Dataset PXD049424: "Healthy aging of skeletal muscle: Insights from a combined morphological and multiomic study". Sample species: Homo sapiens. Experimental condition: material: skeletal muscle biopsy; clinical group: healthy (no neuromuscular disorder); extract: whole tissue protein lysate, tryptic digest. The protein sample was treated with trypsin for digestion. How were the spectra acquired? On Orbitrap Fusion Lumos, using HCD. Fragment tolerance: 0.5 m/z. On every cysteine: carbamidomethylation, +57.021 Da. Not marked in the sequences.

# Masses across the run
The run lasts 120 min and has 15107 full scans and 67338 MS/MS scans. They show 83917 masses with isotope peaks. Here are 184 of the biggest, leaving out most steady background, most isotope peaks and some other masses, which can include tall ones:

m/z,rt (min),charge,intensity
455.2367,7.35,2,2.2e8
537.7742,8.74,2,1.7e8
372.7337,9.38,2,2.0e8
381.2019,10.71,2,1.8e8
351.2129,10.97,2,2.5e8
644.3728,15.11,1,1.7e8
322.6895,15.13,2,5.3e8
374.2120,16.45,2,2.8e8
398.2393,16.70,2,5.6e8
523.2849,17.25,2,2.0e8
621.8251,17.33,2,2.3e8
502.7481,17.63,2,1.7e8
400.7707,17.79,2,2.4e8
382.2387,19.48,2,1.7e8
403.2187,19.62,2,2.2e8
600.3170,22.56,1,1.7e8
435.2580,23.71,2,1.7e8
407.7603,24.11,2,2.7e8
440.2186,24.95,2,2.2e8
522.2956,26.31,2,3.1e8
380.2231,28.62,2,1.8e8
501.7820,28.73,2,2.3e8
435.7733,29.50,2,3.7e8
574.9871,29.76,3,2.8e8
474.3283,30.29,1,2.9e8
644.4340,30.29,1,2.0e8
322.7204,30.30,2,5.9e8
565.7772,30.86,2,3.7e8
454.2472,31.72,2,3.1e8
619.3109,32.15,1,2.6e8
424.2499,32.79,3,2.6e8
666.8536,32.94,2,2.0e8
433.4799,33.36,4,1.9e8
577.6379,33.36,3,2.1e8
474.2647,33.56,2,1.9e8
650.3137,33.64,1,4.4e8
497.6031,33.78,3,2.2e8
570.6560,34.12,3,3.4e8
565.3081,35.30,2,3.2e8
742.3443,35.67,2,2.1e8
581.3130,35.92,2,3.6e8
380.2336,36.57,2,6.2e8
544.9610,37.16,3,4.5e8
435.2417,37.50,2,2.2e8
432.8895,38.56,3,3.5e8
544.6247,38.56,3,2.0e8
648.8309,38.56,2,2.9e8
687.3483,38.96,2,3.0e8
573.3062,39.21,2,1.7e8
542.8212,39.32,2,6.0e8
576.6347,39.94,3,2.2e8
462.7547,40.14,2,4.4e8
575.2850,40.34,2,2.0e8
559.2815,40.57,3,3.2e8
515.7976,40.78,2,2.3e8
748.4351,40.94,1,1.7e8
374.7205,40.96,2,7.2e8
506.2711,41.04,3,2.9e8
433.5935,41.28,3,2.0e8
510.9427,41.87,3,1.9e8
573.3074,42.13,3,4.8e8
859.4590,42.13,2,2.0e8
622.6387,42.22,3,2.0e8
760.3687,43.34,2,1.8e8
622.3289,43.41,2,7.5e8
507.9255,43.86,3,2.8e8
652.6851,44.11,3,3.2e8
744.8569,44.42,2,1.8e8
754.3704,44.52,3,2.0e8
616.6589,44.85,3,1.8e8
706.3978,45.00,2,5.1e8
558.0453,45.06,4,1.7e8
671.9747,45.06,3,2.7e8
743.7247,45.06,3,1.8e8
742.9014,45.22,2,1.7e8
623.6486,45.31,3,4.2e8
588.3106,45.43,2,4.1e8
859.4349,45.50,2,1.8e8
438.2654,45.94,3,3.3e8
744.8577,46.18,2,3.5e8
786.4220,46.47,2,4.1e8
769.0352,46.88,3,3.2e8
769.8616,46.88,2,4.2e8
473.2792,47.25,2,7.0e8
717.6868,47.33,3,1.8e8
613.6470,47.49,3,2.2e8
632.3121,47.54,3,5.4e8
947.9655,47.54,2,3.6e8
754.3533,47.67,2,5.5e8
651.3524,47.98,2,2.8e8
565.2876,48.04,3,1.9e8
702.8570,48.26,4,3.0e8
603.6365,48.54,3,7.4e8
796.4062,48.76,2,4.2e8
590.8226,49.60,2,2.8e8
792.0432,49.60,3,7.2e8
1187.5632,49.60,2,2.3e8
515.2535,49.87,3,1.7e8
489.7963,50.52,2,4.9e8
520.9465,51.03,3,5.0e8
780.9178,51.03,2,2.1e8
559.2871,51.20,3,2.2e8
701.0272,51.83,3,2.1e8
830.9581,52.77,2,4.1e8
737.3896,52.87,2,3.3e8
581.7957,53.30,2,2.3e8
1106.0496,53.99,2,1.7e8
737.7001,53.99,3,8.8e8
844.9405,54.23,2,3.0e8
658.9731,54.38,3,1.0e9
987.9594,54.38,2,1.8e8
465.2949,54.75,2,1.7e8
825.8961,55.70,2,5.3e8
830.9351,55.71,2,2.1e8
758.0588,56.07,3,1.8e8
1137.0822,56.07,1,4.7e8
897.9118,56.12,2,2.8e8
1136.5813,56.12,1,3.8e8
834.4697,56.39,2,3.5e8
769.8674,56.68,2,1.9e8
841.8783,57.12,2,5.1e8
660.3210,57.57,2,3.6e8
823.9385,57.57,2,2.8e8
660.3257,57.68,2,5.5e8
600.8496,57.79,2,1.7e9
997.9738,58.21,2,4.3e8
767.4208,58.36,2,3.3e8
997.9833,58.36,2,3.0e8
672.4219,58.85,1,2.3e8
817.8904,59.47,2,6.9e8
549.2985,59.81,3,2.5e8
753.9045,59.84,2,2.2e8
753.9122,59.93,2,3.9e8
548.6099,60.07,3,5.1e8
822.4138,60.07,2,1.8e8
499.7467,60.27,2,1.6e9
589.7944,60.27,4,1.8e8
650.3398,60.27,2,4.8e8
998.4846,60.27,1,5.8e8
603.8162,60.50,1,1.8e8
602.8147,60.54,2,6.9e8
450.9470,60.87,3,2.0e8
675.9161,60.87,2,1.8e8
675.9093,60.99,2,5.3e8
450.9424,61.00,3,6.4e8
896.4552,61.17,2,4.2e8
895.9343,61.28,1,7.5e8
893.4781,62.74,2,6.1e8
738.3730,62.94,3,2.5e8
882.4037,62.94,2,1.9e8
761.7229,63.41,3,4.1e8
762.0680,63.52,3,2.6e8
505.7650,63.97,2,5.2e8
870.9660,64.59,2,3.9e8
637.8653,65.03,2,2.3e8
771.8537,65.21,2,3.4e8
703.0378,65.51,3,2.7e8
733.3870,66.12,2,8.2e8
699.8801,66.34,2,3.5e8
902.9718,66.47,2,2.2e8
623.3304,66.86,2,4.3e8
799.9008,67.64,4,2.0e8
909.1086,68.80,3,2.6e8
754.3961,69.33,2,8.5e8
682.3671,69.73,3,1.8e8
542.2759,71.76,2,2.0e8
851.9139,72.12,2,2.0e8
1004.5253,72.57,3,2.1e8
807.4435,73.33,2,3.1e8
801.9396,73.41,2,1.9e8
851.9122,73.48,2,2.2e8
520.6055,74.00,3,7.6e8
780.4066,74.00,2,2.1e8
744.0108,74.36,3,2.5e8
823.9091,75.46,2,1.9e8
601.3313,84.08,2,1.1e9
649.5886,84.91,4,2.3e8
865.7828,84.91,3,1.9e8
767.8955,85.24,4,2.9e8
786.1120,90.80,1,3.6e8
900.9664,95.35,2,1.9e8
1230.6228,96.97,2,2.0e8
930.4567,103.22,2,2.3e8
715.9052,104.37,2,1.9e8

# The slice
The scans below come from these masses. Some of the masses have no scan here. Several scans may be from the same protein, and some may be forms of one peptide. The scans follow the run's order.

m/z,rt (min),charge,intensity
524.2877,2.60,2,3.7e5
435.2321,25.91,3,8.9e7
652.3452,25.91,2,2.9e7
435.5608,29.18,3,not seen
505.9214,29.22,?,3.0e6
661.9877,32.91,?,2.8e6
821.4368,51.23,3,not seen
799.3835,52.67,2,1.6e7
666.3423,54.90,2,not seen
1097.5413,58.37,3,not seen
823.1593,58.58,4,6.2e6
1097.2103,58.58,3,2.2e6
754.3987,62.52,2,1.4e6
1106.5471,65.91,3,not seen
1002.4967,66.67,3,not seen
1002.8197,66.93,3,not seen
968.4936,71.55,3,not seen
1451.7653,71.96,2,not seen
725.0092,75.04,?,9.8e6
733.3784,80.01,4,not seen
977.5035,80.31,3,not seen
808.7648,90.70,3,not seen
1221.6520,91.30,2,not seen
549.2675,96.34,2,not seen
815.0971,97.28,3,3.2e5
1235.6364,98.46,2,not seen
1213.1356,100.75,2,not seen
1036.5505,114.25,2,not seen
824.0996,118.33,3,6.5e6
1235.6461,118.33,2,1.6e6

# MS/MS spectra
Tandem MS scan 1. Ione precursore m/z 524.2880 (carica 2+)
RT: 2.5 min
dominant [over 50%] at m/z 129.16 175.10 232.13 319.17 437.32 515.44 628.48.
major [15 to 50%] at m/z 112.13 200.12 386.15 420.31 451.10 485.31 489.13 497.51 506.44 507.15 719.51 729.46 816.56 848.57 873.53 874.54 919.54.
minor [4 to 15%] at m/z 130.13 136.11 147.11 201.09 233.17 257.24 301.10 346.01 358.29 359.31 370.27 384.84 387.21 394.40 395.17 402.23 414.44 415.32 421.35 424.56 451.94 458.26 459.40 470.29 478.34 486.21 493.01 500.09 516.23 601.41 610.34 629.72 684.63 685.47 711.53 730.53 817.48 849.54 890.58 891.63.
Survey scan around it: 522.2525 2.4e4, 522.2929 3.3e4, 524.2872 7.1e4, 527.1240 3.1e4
Best match: not identified

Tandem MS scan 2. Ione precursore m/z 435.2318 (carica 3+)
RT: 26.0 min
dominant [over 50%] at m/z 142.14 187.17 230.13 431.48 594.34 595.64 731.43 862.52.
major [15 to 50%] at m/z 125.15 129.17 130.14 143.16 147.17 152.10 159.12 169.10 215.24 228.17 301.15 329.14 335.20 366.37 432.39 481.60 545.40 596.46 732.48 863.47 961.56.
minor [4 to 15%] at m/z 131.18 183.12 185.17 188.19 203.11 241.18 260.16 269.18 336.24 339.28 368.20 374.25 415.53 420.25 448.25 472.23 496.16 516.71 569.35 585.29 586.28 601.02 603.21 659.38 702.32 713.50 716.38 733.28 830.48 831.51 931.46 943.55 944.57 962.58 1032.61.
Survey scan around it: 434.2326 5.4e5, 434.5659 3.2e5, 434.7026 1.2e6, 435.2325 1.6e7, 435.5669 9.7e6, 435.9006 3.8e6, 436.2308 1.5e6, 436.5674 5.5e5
Best match: LTGAVMHYGNLK
Chance of being right: 99%
From: Myosin-2 (MYH2, Q9UKX2)
Fragment annotation: 731.43 y6, 862.52 y7, 594.34 y5, 431.48 y4 or y7^2+, 187.17 a2, 595.64 y11^2+, 732.48 y6 iso1, 545.40 y10^2+, 863.47 y7 iso1, 366.37 y6^2+, 147.17 y1, 129.17 y1-H2O, 215.24 b2, 961.56 y8, 481.60 y8^2+, 1032.61 y9, 374.25 y3, 516.71 y9^2+, 962.58 y8 iso1, 260.16 y2

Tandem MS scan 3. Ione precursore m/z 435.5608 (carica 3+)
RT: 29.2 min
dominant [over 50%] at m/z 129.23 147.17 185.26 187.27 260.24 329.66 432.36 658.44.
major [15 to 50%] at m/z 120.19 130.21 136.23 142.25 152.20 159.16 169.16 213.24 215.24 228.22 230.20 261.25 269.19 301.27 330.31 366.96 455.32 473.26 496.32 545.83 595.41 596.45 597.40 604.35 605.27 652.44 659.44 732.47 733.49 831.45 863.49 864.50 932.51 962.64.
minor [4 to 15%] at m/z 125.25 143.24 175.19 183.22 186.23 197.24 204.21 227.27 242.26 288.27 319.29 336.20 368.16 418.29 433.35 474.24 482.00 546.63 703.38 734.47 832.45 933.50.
Against scan 2, the neutral mass is about 0.99 Da heavier. Shared peaks include that scan's b2, y1, y2, y8^2+ and y10^2+.
Best match: LTGAVMHYGN[+0.9840]LK
Chance of being right: 98%
From: Myosin-2 (MYH2, Q9UKX2)
Fragment annotation: 260.24 y2, 432.36 y4, 187.27 a2, 129.23 y1-H2O, 147.17 y1, 732.47 y6, 863.49 y7, 595.41 y5, 215.24 b2, 864.50 y7 iso1, 733.49 y6 iso1, 366.96 y6^2+, 136.23 immonium Y, 962.64 y8, 545.83 y10^2+, 242.26 y2-H2O, 482.00 y8^2+, 433.35 y4 iso1, 197.24 b2-H2O

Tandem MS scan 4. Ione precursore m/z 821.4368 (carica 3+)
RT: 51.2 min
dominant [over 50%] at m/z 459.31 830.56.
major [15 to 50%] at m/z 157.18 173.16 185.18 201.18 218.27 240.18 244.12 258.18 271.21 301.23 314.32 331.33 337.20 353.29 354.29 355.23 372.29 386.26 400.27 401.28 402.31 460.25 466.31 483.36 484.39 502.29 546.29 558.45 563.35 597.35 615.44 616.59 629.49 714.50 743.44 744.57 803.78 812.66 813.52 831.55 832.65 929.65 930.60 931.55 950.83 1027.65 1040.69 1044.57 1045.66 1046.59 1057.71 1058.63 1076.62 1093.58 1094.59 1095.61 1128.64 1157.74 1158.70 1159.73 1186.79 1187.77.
Best match: VGNEYVTKGQTVEQVSNAVGALAK
Chance of being right: 99%
From: Myosin-2 (MYH2, Q9UKX2)
Fragment annotation: 830.56 y9, 459.31 y5, 929.65 y10, 831.55 y9 iso1, 1186.79 y12, 1158.70 b23^2+, 558.45 y6, 930.60 y10 iso1, 400.27 b4, 629.49 y7, 372.29 a4 or y8^2+, 743.44 y8, 271.21 b3, 1187.77 y12 iso1, 1057.71 y11, 201.18 y2-NH3, 813.52 y9-NH3, 563.35 b5, 218.27 y2, 1076.62 b10, 402.31 y4, 950.83 y19^2+, 1040.69 y11-NH3, 314.32 y3-NH3, 331.33 y3, 546.29 b5-NH3, 157.18 b2, 460.25 y5 iso1

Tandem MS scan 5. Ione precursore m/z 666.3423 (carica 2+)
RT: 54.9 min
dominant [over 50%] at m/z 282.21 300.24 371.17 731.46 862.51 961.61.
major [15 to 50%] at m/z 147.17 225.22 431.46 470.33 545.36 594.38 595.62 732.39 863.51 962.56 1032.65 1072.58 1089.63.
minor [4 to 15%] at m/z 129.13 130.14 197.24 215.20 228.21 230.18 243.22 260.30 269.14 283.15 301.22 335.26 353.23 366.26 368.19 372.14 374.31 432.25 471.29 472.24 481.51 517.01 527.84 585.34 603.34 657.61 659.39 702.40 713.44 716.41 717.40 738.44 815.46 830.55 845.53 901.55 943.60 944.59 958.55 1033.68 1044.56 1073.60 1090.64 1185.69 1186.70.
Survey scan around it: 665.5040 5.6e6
Against scan 2, this peptide measures about 28.00 Da heavier. Recurring here: scan 2's y6, y6^2+, y7, y8, y8^2+, y9, y9^2+ and y10^2+. Moved by the same mass: scan 2's b2 to 243.22.
Best match: [+27.9949]-LTGAVMHYGNLK
Chance of being right: 90%
From: Myosin-2 (MYH2, Q9UKX2)
Fragment annotation: 300.24 b3, 371.17 b4, 862.51 y7, 282.21 b3-H2O, 731.46 y6, 961.61 y8, 594.38 y5, 1089.63 y10, 431.46 y4, 225.22 b2-H2O, 470.33 b5, 1072.58 b10, 863.51 y7 iso1, 147.17 y1, 545.36 y10^2+, 962.56 y8 iso1, 732.39 y6 iso1, 1032.65 y9, 657.61 parent-H2O^2+, 129.13 y1-H2O, 481.51 y8^2+, 517.01 y9^2+, 1073.60 b10 iso1, 1090.64 y10 iso1, 366.26 y6^2+, 372.14 b4 iso1, 1185.69 b11, 738.44 b7, 260.30 y2, 243.22 b2, 943.60 y8-H2O, 1033.68 y9 iso1, 901.55 b8, 353.23 b4-H2O, 845.53 y7-NH3, 958.55 b9, 471.29 b5 iso1, 374.31 y3, 1044.56 a10, 215.20 a2, 1186.70 b11 iso1, 713.44 y6-H2O

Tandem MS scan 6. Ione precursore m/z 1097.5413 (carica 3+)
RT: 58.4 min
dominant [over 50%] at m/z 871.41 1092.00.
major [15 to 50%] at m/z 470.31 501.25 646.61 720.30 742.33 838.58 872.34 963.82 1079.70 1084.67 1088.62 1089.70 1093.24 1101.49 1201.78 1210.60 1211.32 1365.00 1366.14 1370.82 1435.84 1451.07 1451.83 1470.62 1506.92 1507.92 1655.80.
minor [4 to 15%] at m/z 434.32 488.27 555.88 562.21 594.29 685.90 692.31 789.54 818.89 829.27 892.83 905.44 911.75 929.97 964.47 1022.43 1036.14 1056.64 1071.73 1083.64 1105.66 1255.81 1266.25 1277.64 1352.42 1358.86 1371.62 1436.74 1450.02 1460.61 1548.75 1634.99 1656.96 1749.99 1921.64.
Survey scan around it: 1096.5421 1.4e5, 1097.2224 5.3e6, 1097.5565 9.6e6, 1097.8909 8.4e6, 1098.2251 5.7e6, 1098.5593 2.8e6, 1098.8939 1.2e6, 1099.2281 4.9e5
Best match: QREEQAEPDGTEVADKAAYLQSLNSADLLK as its M+1 isotope
Chance of being right: 50%
Competing matches: QREEQAEPDGTEVADKAAYLQ[+0.9840]SLNSADLLK (10%); QREEQAEPDGTEVADKAAYLQSLN[+0.9840]SADLLK (5%)
From: Myosin-2 (MYH2, Q9UKX2) (or a close relative), if the peptide is right
Fragment annotation (first sequence): 871.41 b7, 1506.92 y14, 1435.84 y13, 1365.00 y12, 1507.92 y14 iso1, 742.33 b6, 963.82 b18^2+, 1655.80 b15, 1201.78 y11, 1101.49 b20^2+, 1210.60 y23^2+, 470.31 y4-H2O, 872.34 b7 iso1, 1088.62 y10, 1071.73 y10-NH3, 1656.96 b15 iso1, 488.27 y4, 1634.99 y15, 685.90 b12^2+, 1083.64 b9, 1436.74 y13 iso1, 1749.99 y16, 1036.14 b19-H2O^2+, 892.83 b16^2+

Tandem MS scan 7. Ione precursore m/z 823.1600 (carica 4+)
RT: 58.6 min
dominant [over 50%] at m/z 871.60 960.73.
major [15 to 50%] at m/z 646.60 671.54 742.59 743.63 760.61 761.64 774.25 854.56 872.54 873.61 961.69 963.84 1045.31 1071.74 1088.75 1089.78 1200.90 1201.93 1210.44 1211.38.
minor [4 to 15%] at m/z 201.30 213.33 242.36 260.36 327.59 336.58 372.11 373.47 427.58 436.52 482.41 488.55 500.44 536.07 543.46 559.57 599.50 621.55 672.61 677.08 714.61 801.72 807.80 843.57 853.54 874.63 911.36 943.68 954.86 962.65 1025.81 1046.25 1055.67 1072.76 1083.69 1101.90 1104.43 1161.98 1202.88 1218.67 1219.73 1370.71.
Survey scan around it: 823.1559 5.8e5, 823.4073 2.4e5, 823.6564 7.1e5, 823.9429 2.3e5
Best match: QREEQAEPDGTEVADKAAYLQSLNSADLLK
Chance of being right: 99%
From: Myosin-2 (MYH2, Q9UKX2) (or a close relative)
Fragment annotation: 871.60 b7, 960.73 y9, 760.61 y7, 872.54 b7 iso1, 1210.44 y23^2+, 961.69 y9 iso1, 742.59 b6, 963.84 b18^2+, 1201.93 y11, 1088.75 y10, 1045.31 b19^2+, 646.60 y6, 1071.74 y10-NH3, 743.63 b6 iso1, 671.54 b5, 854.56 b7-NH3, 761.64 y7 iso1, 1089.78 y10 iso1, 853.54 b7-H2O, 372.11 b6^2+, 843.57 a7, 1104.43 y21^2+, 436.52 b7^2+, 1083.69 b9, 543.46 b4, 336.58 b5^2+, 1101.90 b20^2+, 373.47 y3, 488.55 y4, 1072.76 y10-NH3 iso1, 1202.88 y11 iso1, 559.57 y5, 621.55 b11^2+, 1161.98 y22^2+, 260.36 y2, 1370.71 b12, 943.68 y9-NH3, 1055.67 a9, 954.86 b18-H2O^2+, 672.61 b5 iso1, 242.36 y2-H2O

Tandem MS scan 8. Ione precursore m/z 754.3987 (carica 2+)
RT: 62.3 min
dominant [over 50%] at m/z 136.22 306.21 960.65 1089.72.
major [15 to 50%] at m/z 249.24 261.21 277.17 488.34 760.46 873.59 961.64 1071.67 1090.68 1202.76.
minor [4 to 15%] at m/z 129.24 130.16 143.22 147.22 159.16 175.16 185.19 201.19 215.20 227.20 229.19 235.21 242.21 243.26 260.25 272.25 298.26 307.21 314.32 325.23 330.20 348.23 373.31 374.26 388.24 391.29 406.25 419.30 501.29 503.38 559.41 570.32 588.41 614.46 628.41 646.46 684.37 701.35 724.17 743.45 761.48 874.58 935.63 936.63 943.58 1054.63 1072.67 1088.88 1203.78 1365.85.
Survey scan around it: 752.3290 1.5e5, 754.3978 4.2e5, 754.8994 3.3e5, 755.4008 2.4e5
Against scan 7, the neutral mass is about 1781.83 Da lighter. The peaks in common include scan 7's y2, y3, y4, y5, y6, y7 and y9.
Best match: AAYLQ[+0.9840]SLNSADLLK
Chance of being right: 80%
Competing matches: AAYLQSLN[+0.9840]SADLLK (20%)
From: Myosin-2 (MYH2, Q9UKX2) (or a close relative)
Fragment annotation (first sequence): 136.22 immonium Y, 1089.72 y10, 960.65 y9, 306.21 b3, 1202.76 y11, 760.46 y7, 1090.68 y10 iso1, 961.64 y9 iso1, 873.59 y8, 488.34 y4, 1071.67 y10-H2O, 1203.78 y11 iso1, 646.46 y6, 373.31 y3, 147.22 y1, 419.30 b4, 260.25 y2, 761.48 y7 iso1, 391.29 a4, 243.26 y2-NH3, 628.41 y6-H2O, 143.22 b2, 559.41 y5, 129.24 y1-H2O, 874.58 y8 iso1, 943.58 y9-NH3, 1365.85 y12, 242.21 y2-H2O, 743.45 y7-NH3

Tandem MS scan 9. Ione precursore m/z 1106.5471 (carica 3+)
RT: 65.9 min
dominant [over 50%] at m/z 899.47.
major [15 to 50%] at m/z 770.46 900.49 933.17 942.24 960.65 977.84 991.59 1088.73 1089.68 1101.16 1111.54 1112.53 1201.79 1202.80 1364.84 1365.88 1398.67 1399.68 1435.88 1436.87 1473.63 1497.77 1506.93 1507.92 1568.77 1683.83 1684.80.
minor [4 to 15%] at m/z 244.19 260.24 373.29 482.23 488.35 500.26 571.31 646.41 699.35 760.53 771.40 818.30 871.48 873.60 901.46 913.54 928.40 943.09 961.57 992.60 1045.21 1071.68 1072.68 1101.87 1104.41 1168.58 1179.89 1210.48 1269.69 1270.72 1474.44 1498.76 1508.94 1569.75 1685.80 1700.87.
Compared with scan 7, the neutral mass is about 28.01 Da heavier. The peaks in common include that scan's y4, y6, y7, y9, y10, y11, y21^2+ and y23^2+. Moved by the same mass: scan 7's b4 to 571.31, b5 to 699.35, b6 to 770.46, b7 to 899.47, b9 to 1111.54.
Best match: [+27.9949]-QREEQAEPDGTEVADKAAYLQSLNSADLLK
Chance of being right: 90%
From: Myosin-2 (MYH2, Q9UKX2) (or a close relative)
Fragment annotation: 899.47 b7, 900.49 b7 iso1, 1111.54 b9, 1201.79 y11, 942.24 b17^2+, 1364.84 y12, 1088.73 y10, 1435.88 y13, 1398.67 b12, 1683.83 b15, 1506.93 y14, 960.65 y9, 1473.63 b27^2+, 1436.87 y13 iso1, 1497.77 b13, 1507.92 y14 iso1, 1684.80 b15 iso1, 1112.53 b9 iso1, 977.84 b18^2+, 1568.77 b14, 1202.80 y11 iso1, 933.17 b17-H2O^2+, 1365.88 y12 iso1, 1399.68 b12 iso1, 770.46 b6, 1089.68 y10 iso1, 1498.76 b13 iso1, 1071.68 y10-NH3, 699.35 b5, 260.24 y2, 961.57 y9 iso1, 1210.48 y23^2+, 1569.75 b14 iso1, 571.31 b4, 760.53 y7, 373.29 y3, 1104.41 y21^2+, 871.48 a7, 1179.89 b21^2+, 1269.69 b11, 488.35 y4, 818.30 y15^2+, 646.41 y6, 873.60 y8, 771.40 b6 iso1, 1168.58 b10, 1072.68 y10-NH3 iso1

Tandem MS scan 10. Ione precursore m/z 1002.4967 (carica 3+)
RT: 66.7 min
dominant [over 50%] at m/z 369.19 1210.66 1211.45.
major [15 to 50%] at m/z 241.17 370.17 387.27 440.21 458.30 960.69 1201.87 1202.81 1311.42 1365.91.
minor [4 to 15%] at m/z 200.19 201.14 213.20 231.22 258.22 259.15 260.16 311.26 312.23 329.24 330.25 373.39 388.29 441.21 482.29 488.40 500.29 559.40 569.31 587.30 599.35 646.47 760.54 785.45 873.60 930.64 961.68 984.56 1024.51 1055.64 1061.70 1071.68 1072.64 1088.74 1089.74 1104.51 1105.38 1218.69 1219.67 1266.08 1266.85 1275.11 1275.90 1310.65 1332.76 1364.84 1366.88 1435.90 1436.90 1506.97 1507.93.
Against scan 7, this peptide measures about 284.14 Da lighter. Shared peaks include that scan's y3, y4, y6, y7, y9, y10, y11 and y21^2+. Shifted by that mass: scan 7's b4 to 259.15 (b2 here), b5 to 387.27 (b3 here), b6 to 458.30 (b4 here), b7 to 587.30 (b5 here).
Best match: EEQAEPDGTEVADKAAYLQSLNSADLLK
Chance of being right: 99%
From: Myosin-2 (MYH2, Q9UKX2) (or a close relative)
Fragment annotation: 369.19 b3-H2O, 1201.87 y11, 440.21 b4-H2O, 387.27 b3, 241.17 b2-H2O, 1202.81 y11 iso1, 960.69 y9, 370.17 b3-H2O iso1, 458.30 b4, 961.68 y9 iso1, 1104.51 y21^2+, 760.54 y7, 1088.74 y10, 1364.84 y12, 1310.65 y25^2+, 373.39 y3, 1089.74 y10 iso1, 259.15 b2, 1435.90 y13, 488.40 y4, 587.30 b5, 388.29 b3 iso1, 231.22 a2, 1506.97 y14, 646.47 y6, 873.60 y8, 569.31 b5-H2O, 1071.68 y10-NH3

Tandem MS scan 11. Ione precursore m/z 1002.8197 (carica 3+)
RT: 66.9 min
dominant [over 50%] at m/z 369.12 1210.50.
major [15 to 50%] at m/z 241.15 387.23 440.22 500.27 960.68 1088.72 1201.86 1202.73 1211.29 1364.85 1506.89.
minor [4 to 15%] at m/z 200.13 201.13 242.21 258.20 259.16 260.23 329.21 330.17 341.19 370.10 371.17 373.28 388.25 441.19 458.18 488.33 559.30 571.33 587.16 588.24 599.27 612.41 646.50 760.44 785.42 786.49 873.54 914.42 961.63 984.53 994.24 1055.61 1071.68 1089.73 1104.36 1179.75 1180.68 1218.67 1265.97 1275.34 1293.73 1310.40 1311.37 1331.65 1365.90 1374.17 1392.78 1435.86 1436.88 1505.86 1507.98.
Best match: EEQAEPDGTEVADKAAYLQSLNSADLLK as its M+1 isotope
Chance of being right: 40%
Competing matches: EEQAEPDGTEVADKAAYLQ[+0.9840]SLNSADLLK (15%)
From: Myosin-2 (MYH2, Q9UKX2) (or a close relative), if the peptide is right
Fragment annotation (first sequence): 1210.50 y23^2+, 369.12 b3-H2O, 1201.86 y11, 960.68 y9 or y18^2+, 440.22 b4-H2O, 1202.73 y11 iso1, 387.23 b3, 1506.89 y14, 241.15 b2-H2O, 1088.72 y10, 1364.85 y12, 1104.36 y21^2+, 1310.40 y25^2+, 1435.86 y13, 458.18 b4, 760.44 y7, 1365.90 y12 iso1, 373.28 y3, 587.16 b5, 488.33 y4, 1507.98 y14 iso1, 1180.68 b22^2+, 1071.68 y10-NH3, 1436.88 y13 iso1, 260.23 y2, 370.10 b3-H2O iso1, 441.19 b4-H2O iso1, 1089.73 y10 iso1, 646.50 y6, 873.54 y8

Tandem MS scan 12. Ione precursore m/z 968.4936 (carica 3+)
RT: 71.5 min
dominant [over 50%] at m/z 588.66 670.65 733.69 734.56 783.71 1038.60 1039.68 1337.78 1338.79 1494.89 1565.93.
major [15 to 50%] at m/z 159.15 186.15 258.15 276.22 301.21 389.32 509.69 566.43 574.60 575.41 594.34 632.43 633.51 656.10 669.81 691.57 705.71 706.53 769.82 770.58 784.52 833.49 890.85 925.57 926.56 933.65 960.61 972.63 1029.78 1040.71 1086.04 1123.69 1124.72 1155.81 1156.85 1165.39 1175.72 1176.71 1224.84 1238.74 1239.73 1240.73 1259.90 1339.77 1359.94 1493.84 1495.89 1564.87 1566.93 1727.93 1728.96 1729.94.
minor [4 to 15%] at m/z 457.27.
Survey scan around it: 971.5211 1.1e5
Best match: no confident match

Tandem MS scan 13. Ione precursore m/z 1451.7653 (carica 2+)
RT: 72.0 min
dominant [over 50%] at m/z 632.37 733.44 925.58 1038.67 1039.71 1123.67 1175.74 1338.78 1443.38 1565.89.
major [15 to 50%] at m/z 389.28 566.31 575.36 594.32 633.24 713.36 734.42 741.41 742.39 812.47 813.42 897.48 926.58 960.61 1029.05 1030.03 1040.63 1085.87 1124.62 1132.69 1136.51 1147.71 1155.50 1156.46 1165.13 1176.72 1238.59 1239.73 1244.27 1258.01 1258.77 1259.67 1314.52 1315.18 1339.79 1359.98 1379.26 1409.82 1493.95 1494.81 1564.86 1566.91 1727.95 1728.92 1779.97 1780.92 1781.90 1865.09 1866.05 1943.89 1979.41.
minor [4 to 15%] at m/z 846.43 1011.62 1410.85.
Best match: GKAEAHFALIHYAGVVDYNITGWLEK
Chance of being right: 90%
From: Myosin-2 (MYH2, Q9UKX2)
Fragment annotation: 1038.67 b10, 733.44 y6, 925.58 b9, 1123.67 y9, 1338.78 b12, 1175.74 b11, 1039.71 b10 iso1, 1565.89 b15, 632.37 y5, 594.32 b6, 812.47 b8, 926.58 b9 iso1, 1780.92 b17 iso1, 1124.62 y9 iso1, 1866.05 y16 iso1, 741.41 b7, 1865.09 y16, 1339.79 b12 iso1, 389.28 y3, 1779.97 b17, 1564.86 y14, 1409.82 b13, 575.36 y4, 1493.95 y13, 1085.87 b20^2+, 734.42 y6 iso1, 713.36 a7, 1728.92 y15 iso1, 1176.72 b11 iso1, 1566.91 b15 iso1, 1727.95 y15, 1029.05 b19^2+, 897.48 a9, 1494.81 y13 iso1, 1147.71 a11, 1238.59 y10, 813.42 b8 iso1, 960.61 y8, 633.24 y5 iso1, 566.31 a6, 1410.85 b13 iso1, 846.43 y7

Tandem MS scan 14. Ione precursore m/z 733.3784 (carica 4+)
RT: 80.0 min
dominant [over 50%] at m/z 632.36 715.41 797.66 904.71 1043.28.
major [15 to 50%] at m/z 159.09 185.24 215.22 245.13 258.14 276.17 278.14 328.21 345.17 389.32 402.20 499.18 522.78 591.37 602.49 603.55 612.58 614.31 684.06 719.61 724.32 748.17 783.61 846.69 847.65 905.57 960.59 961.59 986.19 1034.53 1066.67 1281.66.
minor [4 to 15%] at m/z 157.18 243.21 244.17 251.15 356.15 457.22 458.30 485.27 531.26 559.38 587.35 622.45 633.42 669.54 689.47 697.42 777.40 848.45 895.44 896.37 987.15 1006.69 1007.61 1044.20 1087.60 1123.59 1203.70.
Best match: [+27.9949]-GKAEAHFALIHYAGVVDYNITGWLEK
Chance of being right: 40%
Competing matches: GK[+27.9949]AEAHFALIHYAGVVDYNITGWLEK (10%)
From: Myosin-2 (MYH2, Q9UKX2), if the peptide is right
Fragment annotation (first sequence): 904.71 b17^2+, 1043.28 b19^2+, 715.41 y6-H2O or y19-H2O^3+, 797.66 b15^2+, 632.36 y5, 846.69 y7 or b16^2+, 748.17 b14^2+, 960.59 y8, 602.49 b11^2+, 389.32 y3, 986.19 b18^2+, 719.61 b13^2+, 1066.67 b10, 159.09 immonium W, 684.06 b12^2+, 961.59 y8 iso1, 276.17 y2, 1123.59 y9, 622.45 b6 or y16^3+, 633.42 y5 iso1, 485.27 b5, 243.21 b5^2+, 1203.70 b11, 669.54 y11^2+

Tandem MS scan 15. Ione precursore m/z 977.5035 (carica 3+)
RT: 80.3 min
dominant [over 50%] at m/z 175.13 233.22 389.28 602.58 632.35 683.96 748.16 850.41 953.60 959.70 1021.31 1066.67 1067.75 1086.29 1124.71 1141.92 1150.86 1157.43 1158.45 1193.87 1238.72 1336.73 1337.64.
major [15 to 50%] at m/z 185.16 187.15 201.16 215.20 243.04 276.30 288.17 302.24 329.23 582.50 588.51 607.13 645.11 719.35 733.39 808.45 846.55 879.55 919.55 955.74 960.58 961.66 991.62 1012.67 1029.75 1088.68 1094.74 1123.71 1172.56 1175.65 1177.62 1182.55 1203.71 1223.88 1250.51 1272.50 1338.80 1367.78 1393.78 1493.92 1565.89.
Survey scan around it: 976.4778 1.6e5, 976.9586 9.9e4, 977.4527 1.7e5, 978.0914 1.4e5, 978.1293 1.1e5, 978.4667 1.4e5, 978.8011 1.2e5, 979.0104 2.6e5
Best match: no reliable match

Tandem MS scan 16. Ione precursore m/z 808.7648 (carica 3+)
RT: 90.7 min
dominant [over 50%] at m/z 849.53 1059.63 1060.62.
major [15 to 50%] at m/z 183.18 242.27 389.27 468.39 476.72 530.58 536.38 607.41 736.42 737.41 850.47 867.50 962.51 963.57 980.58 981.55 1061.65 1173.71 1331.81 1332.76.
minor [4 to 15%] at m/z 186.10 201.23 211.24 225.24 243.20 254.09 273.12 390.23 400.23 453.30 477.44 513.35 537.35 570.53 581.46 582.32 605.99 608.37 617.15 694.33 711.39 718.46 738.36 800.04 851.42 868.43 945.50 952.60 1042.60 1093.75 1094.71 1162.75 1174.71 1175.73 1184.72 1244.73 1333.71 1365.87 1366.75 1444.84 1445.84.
Best match: IQGTLED[-18.0106]QIISANPLLEAFGNAK
Chance of being right: 60%
Competing matches: IQGTLE[-18.0106]DQIISANPLLEAFGNAK (25%)
From: Myosin-2 (MYH2, Q9UKX2)
Fragment annotation (first sequence): 1059.63 y10, 1060.62 y10 iso1, 849.53 y8, 980.58 b9, 736.42 y7, 850.47 y8 iso1, 607.41 y6, 962.51 y9, 530.58 y10^2+, 242.27 b2, 1331.81 y13, 536.38 y5, 1173.71 y11, 389.27 y4, 737.41 y7 iso1, 1332.76 y13 iso1, 867.50 b8, 981.55 b9 iso1, 1174.71 y11 iso1, 1093.75 b10, 608.37 y6 iso1, 537.35 y5 iso1, 868.43 b8 iso1, 1244.73 y12, 718.46 y7-H2O, 1365.87 b13, 1444.84 y14, 952.60 a9, 1445.84 y14 iso1, 201.23 y2-NH3, 1366.75 b13 iso1, 1042.60 y10-NH3, 1094.71 b10 iso1, 945.50 b18^2+ or y9-NH3, 513.35 b5, 390.23 y4 iso1, 225.24 b2-NH3, 400.23 b4

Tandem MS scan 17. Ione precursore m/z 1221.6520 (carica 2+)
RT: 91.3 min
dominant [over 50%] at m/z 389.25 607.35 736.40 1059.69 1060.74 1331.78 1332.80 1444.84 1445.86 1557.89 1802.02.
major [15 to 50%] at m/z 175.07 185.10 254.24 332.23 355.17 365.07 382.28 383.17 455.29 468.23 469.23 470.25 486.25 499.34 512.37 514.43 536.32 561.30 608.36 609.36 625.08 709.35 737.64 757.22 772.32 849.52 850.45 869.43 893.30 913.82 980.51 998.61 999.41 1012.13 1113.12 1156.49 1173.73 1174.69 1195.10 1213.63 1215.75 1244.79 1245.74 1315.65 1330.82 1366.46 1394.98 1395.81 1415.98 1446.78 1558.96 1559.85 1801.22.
Best match: IQGTLEDQIISANPLLEAFGNAK
Chance of being right: 99%
From: Myosin-2 (MYH2, Q9UKX2)
Fragment annotation: 1059.69 y10, 1331.78 y13, 1332.80 y13 iso1, 1557.89 y15, 1060.74 y10 iso1, 607.35 y6, 389.25 y4, 1444.84 y14, 736.40 y7, 1558.96 y15 iso1, 849.52 y8, 1244.79 y12, 608.36 y6 iso1, 536.32 y5, 1173.73 y11, 980.51 b9-H2O, 332.23 y3, 382.28 b4-H2O, 1245.74 y12 iso1, 998.61 b9, 850.45 y8 iso1

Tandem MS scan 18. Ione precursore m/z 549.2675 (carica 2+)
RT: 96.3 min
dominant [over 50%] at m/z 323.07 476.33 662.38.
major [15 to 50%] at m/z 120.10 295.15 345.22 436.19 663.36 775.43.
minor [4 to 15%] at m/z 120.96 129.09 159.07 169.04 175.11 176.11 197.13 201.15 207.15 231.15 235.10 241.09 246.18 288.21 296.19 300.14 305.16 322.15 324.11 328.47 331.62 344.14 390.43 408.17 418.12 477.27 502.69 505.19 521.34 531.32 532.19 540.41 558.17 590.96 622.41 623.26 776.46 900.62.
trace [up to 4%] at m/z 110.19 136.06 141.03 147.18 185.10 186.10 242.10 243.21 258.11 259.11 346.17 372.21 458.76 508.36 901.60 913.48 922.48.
Best match: [+27.9949]-M[+15.9949]FLWMVAR
Chance of being right: 90%
From: Myosin-2 (MYH2, Q9UKX2)
Fragment annotation: 662.38 y5, 323.07 b2, 476.33 y4, 120.10 immonium F, 775.43 y6, 663.36 y5 iso1, 295.15 a2, 436.19 b3, 345.22 y3, 175.11 y1, 246.18 y2, 776.46 y6 iso1, 540.41 parent-H2O^2+, 622.41 b4, 408.17 a3, 305.16 b2-H2O, 477.27 y4 iso1, 159.07 immonium W, 418.12 b3-H2O, 623.26 b4 iso1, 922.48 y7

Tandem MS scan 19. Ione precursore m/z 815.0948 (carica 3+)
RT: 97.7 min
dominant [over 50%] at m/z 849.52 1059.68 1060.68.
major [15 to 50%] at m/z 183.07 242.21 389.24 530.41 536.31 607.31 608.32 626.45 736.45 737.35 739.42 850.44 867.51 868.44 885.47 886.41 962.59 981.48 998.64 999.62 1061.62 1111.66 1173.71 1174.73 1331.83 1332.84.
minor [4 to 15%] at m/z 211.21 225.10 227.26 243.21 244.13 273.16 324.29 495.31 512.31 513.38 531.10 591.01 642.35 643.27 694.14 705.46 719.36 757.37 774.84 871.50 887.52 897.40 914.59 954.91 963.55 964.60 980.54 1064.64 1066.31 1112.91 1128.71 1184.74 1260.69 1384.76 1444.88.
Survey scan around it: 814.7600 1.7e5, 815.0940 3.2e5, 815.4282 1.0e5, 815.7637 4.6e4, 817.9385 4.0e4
Compared with scan 17, this peptide measures about 0.97 Da heavier. Recurring here: that scan's b9, y4, y5, y6, y7, y8 and y10.
Best match: IQGTLEDQIISAN[+0.9840]PLLEAFGNAK
Chance of being right: 75%
Competing matches: IQGTLEDQ[+0.9840]IISANPLLEAFGNAK (10%); IQGTLEDQIISANPLLEAFGNAK as its M+1 isotope (10%)
From: Myosin-2 (MYH2, Q9UKX2)
Fragment annotation (first sequence): 1059.68 y10, 1060.68 y10 iso1, 849.52 y8, 736.45 y7, 885.47 b8, 607.31 y6, 998.64 b9, 850.44 y8 iso1, 999.62 b9 iso1, 886.41 b8 iso1, 536.31 y5, 530.41 y10^2+, 868.44 b8-NH3, 242.21 b2, 981.48 b9-NH3, 962.59 y9, 608.32 y6 iso1, 1111.66 b10, 389.24 y4, 739.42 b7-H2O, 867.51 b8-H2O, 737.35 y7 iso1, 626.45 b12-H2O^2+, 757.37 b7, 963.55 y9 iso1, 591.01 b11-H2O^2+, 980.54 b9-H2O, 225.10 b2-NH3, 513.38 b5, 719.36 y7-NH3, 642.35 b6, 954.91 b18^2+, 1384.76 b13, 495.31 b5-H2O

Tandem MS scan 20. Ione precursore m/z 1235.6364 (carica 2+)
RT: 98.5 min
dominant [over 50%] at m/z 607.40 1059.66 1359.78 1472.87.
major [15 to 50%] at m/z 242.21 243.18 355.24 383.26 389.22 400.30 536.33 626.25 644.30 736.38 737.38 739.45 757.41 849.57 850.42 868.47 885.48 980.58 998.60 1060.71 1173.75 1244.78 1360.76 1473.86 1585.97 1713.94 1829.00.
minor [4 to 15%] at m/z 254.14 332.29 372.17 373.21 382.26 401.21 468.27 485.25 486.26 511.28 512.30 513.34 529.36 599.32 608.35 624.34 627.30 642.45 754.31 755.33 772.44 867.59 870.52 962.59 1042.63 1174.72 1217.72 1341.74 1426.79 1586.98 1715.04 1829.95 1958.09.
Against scan 17, the neutral mass is about 27.97 Da heavier. The peaks in common include that scan's y4, y5, y6, y7, y8, y10, y11 and y12. Shifted by that mass: scan 17's y13 to 1359.78, y14 to 1472.87, y15 to 1585.97.
Best match: IQGTLEDQIIS[+27.9949]ANPLLEAFGNAK
Chance of being right: 90%
From: Myosin-2 (MYH2, Q9UKX2)
Fragment annotation: 1472.87 y14, 1059.66 y10, 1359.78 y13, 607.40 y6, 1473.86 y14 iso1, 736.38 y7, 1585.97 y15, 536.33 y5, 849.57 y8, 1173.75 y11, 1360.76 y13 iso1, 242.21 b2, 389.22 y4, 400.30 b4, 757.41 b7, 1829.00 y17, 885.48 b8, 1060.71 y10 iso1, 850.42 y8 iso1, 1244.78 y12, 383.26 b4-NH3, 980.58 b9-H2O, 998.60 b9, 868.47 b8-NH3, 1713.94 y16, 739.45 b7-H2O, 737.38 y7 iso1, 1341.74 y13-H2O, 1586.98 y15 iso1, 1958.09 y18, 382.26 b4-H2O, 1715.04 y16 iso1, 867.59 b8-H2O, 608.35 y6 iso1, 624.34 b6-H2O, 513.34 b5, 1042.63 y10-NH3, 1829.95 y17 iso1, 372.17 y4-NH3 or a4, 1174.72 y11 iso1, 332.29 y3, 962.59 y9, 642.45 b6

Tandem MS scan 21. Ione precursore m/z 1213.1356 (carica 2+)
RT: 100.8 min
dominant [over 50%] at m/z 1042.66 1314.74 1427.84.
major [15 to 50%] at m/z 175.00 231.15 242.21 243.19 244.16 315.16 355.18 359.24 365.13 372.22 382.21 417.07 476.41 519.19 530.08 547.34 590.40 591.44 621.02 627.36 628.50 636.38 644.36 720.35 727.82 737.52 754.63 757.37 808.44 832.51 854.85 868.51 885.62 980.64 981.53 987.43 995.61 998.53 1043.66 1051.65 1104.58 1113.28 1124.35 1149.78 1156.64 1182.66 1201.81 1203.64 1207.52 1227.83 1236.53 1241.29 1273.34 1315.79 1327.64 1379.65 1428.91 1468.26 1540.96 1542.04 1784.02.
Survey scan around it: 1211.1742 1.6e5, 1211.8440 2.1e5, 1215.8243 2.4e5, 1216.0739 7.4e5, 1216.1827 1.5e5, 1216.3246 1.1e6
Compared with scan 17, this peptide measures about 17.03 Da lighter. Recurring here: that scan's b9. Moved by the same mass: that scan's y3 to 315.16, y4 to 372.22, y5 to 519.19, y6 to 590.40, y8 to 832.51.
Best match: IQGTLEDQIISANPLLEAFGN[-17.0265]AK
Chance of being right: 70%
From: Myosin-2 (MYH2, Q9UKX2), if the peptide is right
Fragment annotation: 1427.84 y14, 1314.74 y13, 1042.66 y10, 1156.64 y11, 1315.79 y13 iso1, 590.40 y6, 519.19 y5, 998.53 b9, 1227.83 y12, 832.51 y8, 355.18 y4-NH3, 868.51 b8-NH3, 1428.91 y14 iso1, 757.37 b7, 372.22 y4, 1784.02 y17, 1540.96 y15, 382.21 b4-H2O, 885.62 b8, 591.44 y6 iso1, 1043.66 y10 iso1, 315.16 y3, 1542.04 y15 iso1, 242.21 b2, 980.64 b9-H2O

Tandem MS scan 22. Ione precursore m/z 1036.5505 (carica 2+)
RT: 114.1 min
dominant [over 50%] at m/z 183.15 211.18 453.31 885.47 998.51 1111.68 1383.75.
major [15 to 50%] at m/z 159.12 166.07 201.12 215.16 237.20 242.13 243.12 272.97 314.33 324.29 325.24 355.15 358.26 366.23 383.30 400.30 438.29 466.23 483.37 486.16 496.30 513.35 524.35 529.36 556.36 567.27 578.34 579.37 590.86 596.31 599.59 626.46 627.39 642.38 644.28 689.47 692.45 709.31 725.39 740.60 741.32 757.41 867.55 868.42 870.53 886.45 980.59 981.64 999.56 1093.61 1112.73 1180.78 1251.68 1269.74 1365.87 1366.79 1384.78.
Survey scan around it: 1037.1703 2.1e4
Against scan 17, the neutral mass is about 370.20 Da lighter. Recurring here: that scan's b9. Moved by the same mass: that scan's y5 to 166.07 (y1 here), y6 to 237.20 (y2 here), y7 to 366.23 (y3 here), y10 to 689.47 (y6 here).
Best match: IQGTLEDQIISANPLLEAF
Chance of being right: 98%
From: Myosin-2 (MYH2, Q9UKX2)
Fragment annotation: 998.51 b9, 1111.68 b10, 1383.75 b13, 885.47 b8, 689.47 y6, 166.07 y1, 980.59 b9-H2O, 868.42 b8-NH3, 1366.79 b13-NH3, 757.41 b7, 400.30 b4, 999.56 b9 iso1, 242.13 b2, 867.55 b8-H2O, 1384.78 b13 iso1, 237.20 y2, 496.30 b5-NH3, 1269.74 b12, 1093.61 b10-H2O, 1112.73 b10 iso1, 886.45 b8 iso1, 513.35 b5, 981.64 b9-H2O iso1, 383.30 b4-NH3, 1251.68 b12-H2O, 642.38 b6, 366.23 y3

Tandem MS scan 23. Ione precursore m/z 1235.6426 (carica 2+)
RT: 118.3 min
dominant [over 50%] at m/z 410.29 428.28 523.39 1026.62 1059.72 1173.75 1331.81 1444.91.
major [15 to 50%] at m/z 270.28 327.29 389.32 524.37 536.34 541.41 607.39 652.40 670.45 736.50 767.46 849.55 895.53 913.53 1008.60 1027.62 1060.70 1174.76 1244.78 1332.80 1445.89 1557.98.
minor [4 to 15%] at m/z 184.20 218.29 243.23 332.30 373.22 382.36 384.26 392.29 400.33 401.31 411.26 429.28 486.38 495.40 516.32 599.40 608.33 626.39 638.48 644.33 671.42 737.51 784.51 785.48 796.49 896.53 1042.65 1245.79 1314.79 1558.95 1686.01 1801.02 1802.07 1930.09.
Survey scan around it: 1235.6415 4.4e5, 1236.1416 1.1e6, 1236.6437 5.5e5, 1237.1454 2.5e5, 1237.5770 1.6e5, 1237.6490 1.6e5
Same precursor as scan 20, but 20 min later. A modification may sit on another residue here, which would move the fragments between the two sites. Recurring here: scan 20's y4, y5, y6, y7, y8, y10, y11 and y12.
Best match: [+27.9949]-IQGTLEDQIISANPLLEAFGNAK
Chance of being right: 85%
From: Myosin-2 (MYH2, Q9UKX2)
Fragment annotation: 1331.81 y13, 410.29 b4-H2O, 523.39 b5-H2O, 1444.91 y14, 1059.72 y10, 1026.62 b9, 428.28 b4, 1173.75 y11, 607.39 y6, 1332.80 y13 iso1, 541.41 b5, 1244.78 y12, 736.50 y7, 670.45 b6, 536.34 y5, 389.32 y4, 1445.89 y14 iso1, 270.28 b2, 895.53 b8-H2O, 327.29 b3, 1060.70 y10 iso1, 1557.98 y15, 849.55 y8, 1027.62 b9 iso1, 1174.76 y11 iso1, 652.40 b6-H2O, 1008.60 b9-H2O, 913.53 b8, 767.46 b7-H2O, 1801.02 y17, 400.33 a4, 785.48 b7, 1558.95 y15 iso1, 1245.79 y12 iso1, 671.42 b6 iso1, 608.33 y6 iso1, 429.28 b4 iso1, 218.29 y2, 1042.65 y10-NH3, 1802.07 y17 iso1, 1686.01 y16, 1930.09 y18, 1314.79 y13-NH3, 332.30 y3, 737.51 y7 iso1

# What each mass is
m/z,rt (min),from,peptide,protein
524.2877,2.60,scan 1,unassigned,-
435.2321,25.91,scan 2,LTGAVMHYGNLK,MYH2
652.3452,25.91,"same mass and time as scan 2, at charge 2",LTGAVMHYGNLK,MYH2
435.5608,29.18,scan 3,LTGAVMHYGN[+0.9840]LK,MYH2
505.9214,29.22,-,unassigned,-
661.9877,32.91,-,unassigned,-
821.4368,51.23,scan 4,VGNEYVTKGQTVEQVSNAVGALAK,MYH2
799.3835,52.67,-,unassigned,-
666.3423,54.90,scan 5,[+27.9949]-LTGAVMHYGNLK,MYH2
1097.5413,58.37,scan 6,QREEQAEPDGTEVADKAAYLQSLNSADLLK as its M+1 isotope (only a guess),"MYH2 (or a close relative), if the peptide is right"
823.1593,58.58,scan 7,QREEQAEPDGTEVADKAAYLQSLNSADLLK,MYH2 (or a close relative)
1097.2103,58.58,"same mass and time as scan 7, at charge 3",QREEQAEPDGTEVADKAAYLQSLNSADLLK,MYH2 (or a close relative)
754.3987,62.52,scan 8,AAYLQ[+0.9840]SLNSADLLK (site uncertain),MYH2 (or a close relative)
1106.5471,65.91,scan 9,[+27.9949]-QREEQAEPDGTEVADKAAYLQSLNSADLLK,MYH2 (or a close relative)
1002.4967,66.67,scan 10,EEQAEPDGTEVADKAAYLQSLNSADLLK,MYH2 (or a close relative)
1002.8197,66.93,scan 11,EEQAEPDGTEVADKAAYLQSLNSADLLK as its M+1 isotope (only a guess),"MYH2 (or a close relative), if the peptide is right"
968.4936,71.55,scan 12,unassigned,-
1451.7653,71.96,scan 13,GKAEAHFALIHYAGVVDYNITGWLEK,MYH2
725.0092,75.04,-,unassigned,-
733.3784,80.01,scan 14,[+27.9949]-GKAEAHFALIHYAGVVDYNITGWLEK (only a guess),"MYH2, if the peptide is right"
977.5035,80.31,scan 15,unassigned,-
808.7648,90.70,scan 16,IQGTLED[-18.0106]QIISANPLLEAFGNAK (site uncertain),MYH2
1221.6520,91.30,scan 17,IQGTLEDQIISANPLLEAFGNAK,MYH2
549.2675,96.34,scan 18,[+27.9949]-M[+15.9949]FLWMVAR,MYH2
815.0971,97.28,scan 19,IQGTLEDQIISAN[+0.9840]PLLEAFGNAK (modification uncertain),MYH2
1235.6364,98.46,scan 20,IQGTLEDQIIS[+27.9949]ANPLLEAFGNAK,MYH2
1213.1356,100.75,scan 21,IQGTLEDQIISANPLLEAFGN[-17.0265]AK (uncertain),"MYH2, if the peptide is right"
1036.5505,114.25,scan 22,IQGTLEDQIISANPLLEAF,MYH2
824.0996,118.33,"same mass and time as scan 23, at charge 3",[+27.9949]-IQGTLEDQIISANPLLEAFGNAK,MYH2
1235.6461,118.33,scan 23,[+27.9949]-IQGTLEDQIISANPLLEAFGNAK,MYH2

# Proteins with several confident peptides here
- Scans 2, 3, 4, 5, 7, 8, 9, 10, 13, 16, 17, 18, 19, 20, 22 and 23: 9 peptides of Myosin-2 (MYH2, Q9UKX2). These scans cover residues 215-237, 355-366, 371-400, 409-432, 438-445 and 574-599 of its 1941 residues. 3 of the peptides could also come from a close relative. Scans 6, 11, 14 and 21 may belong here too.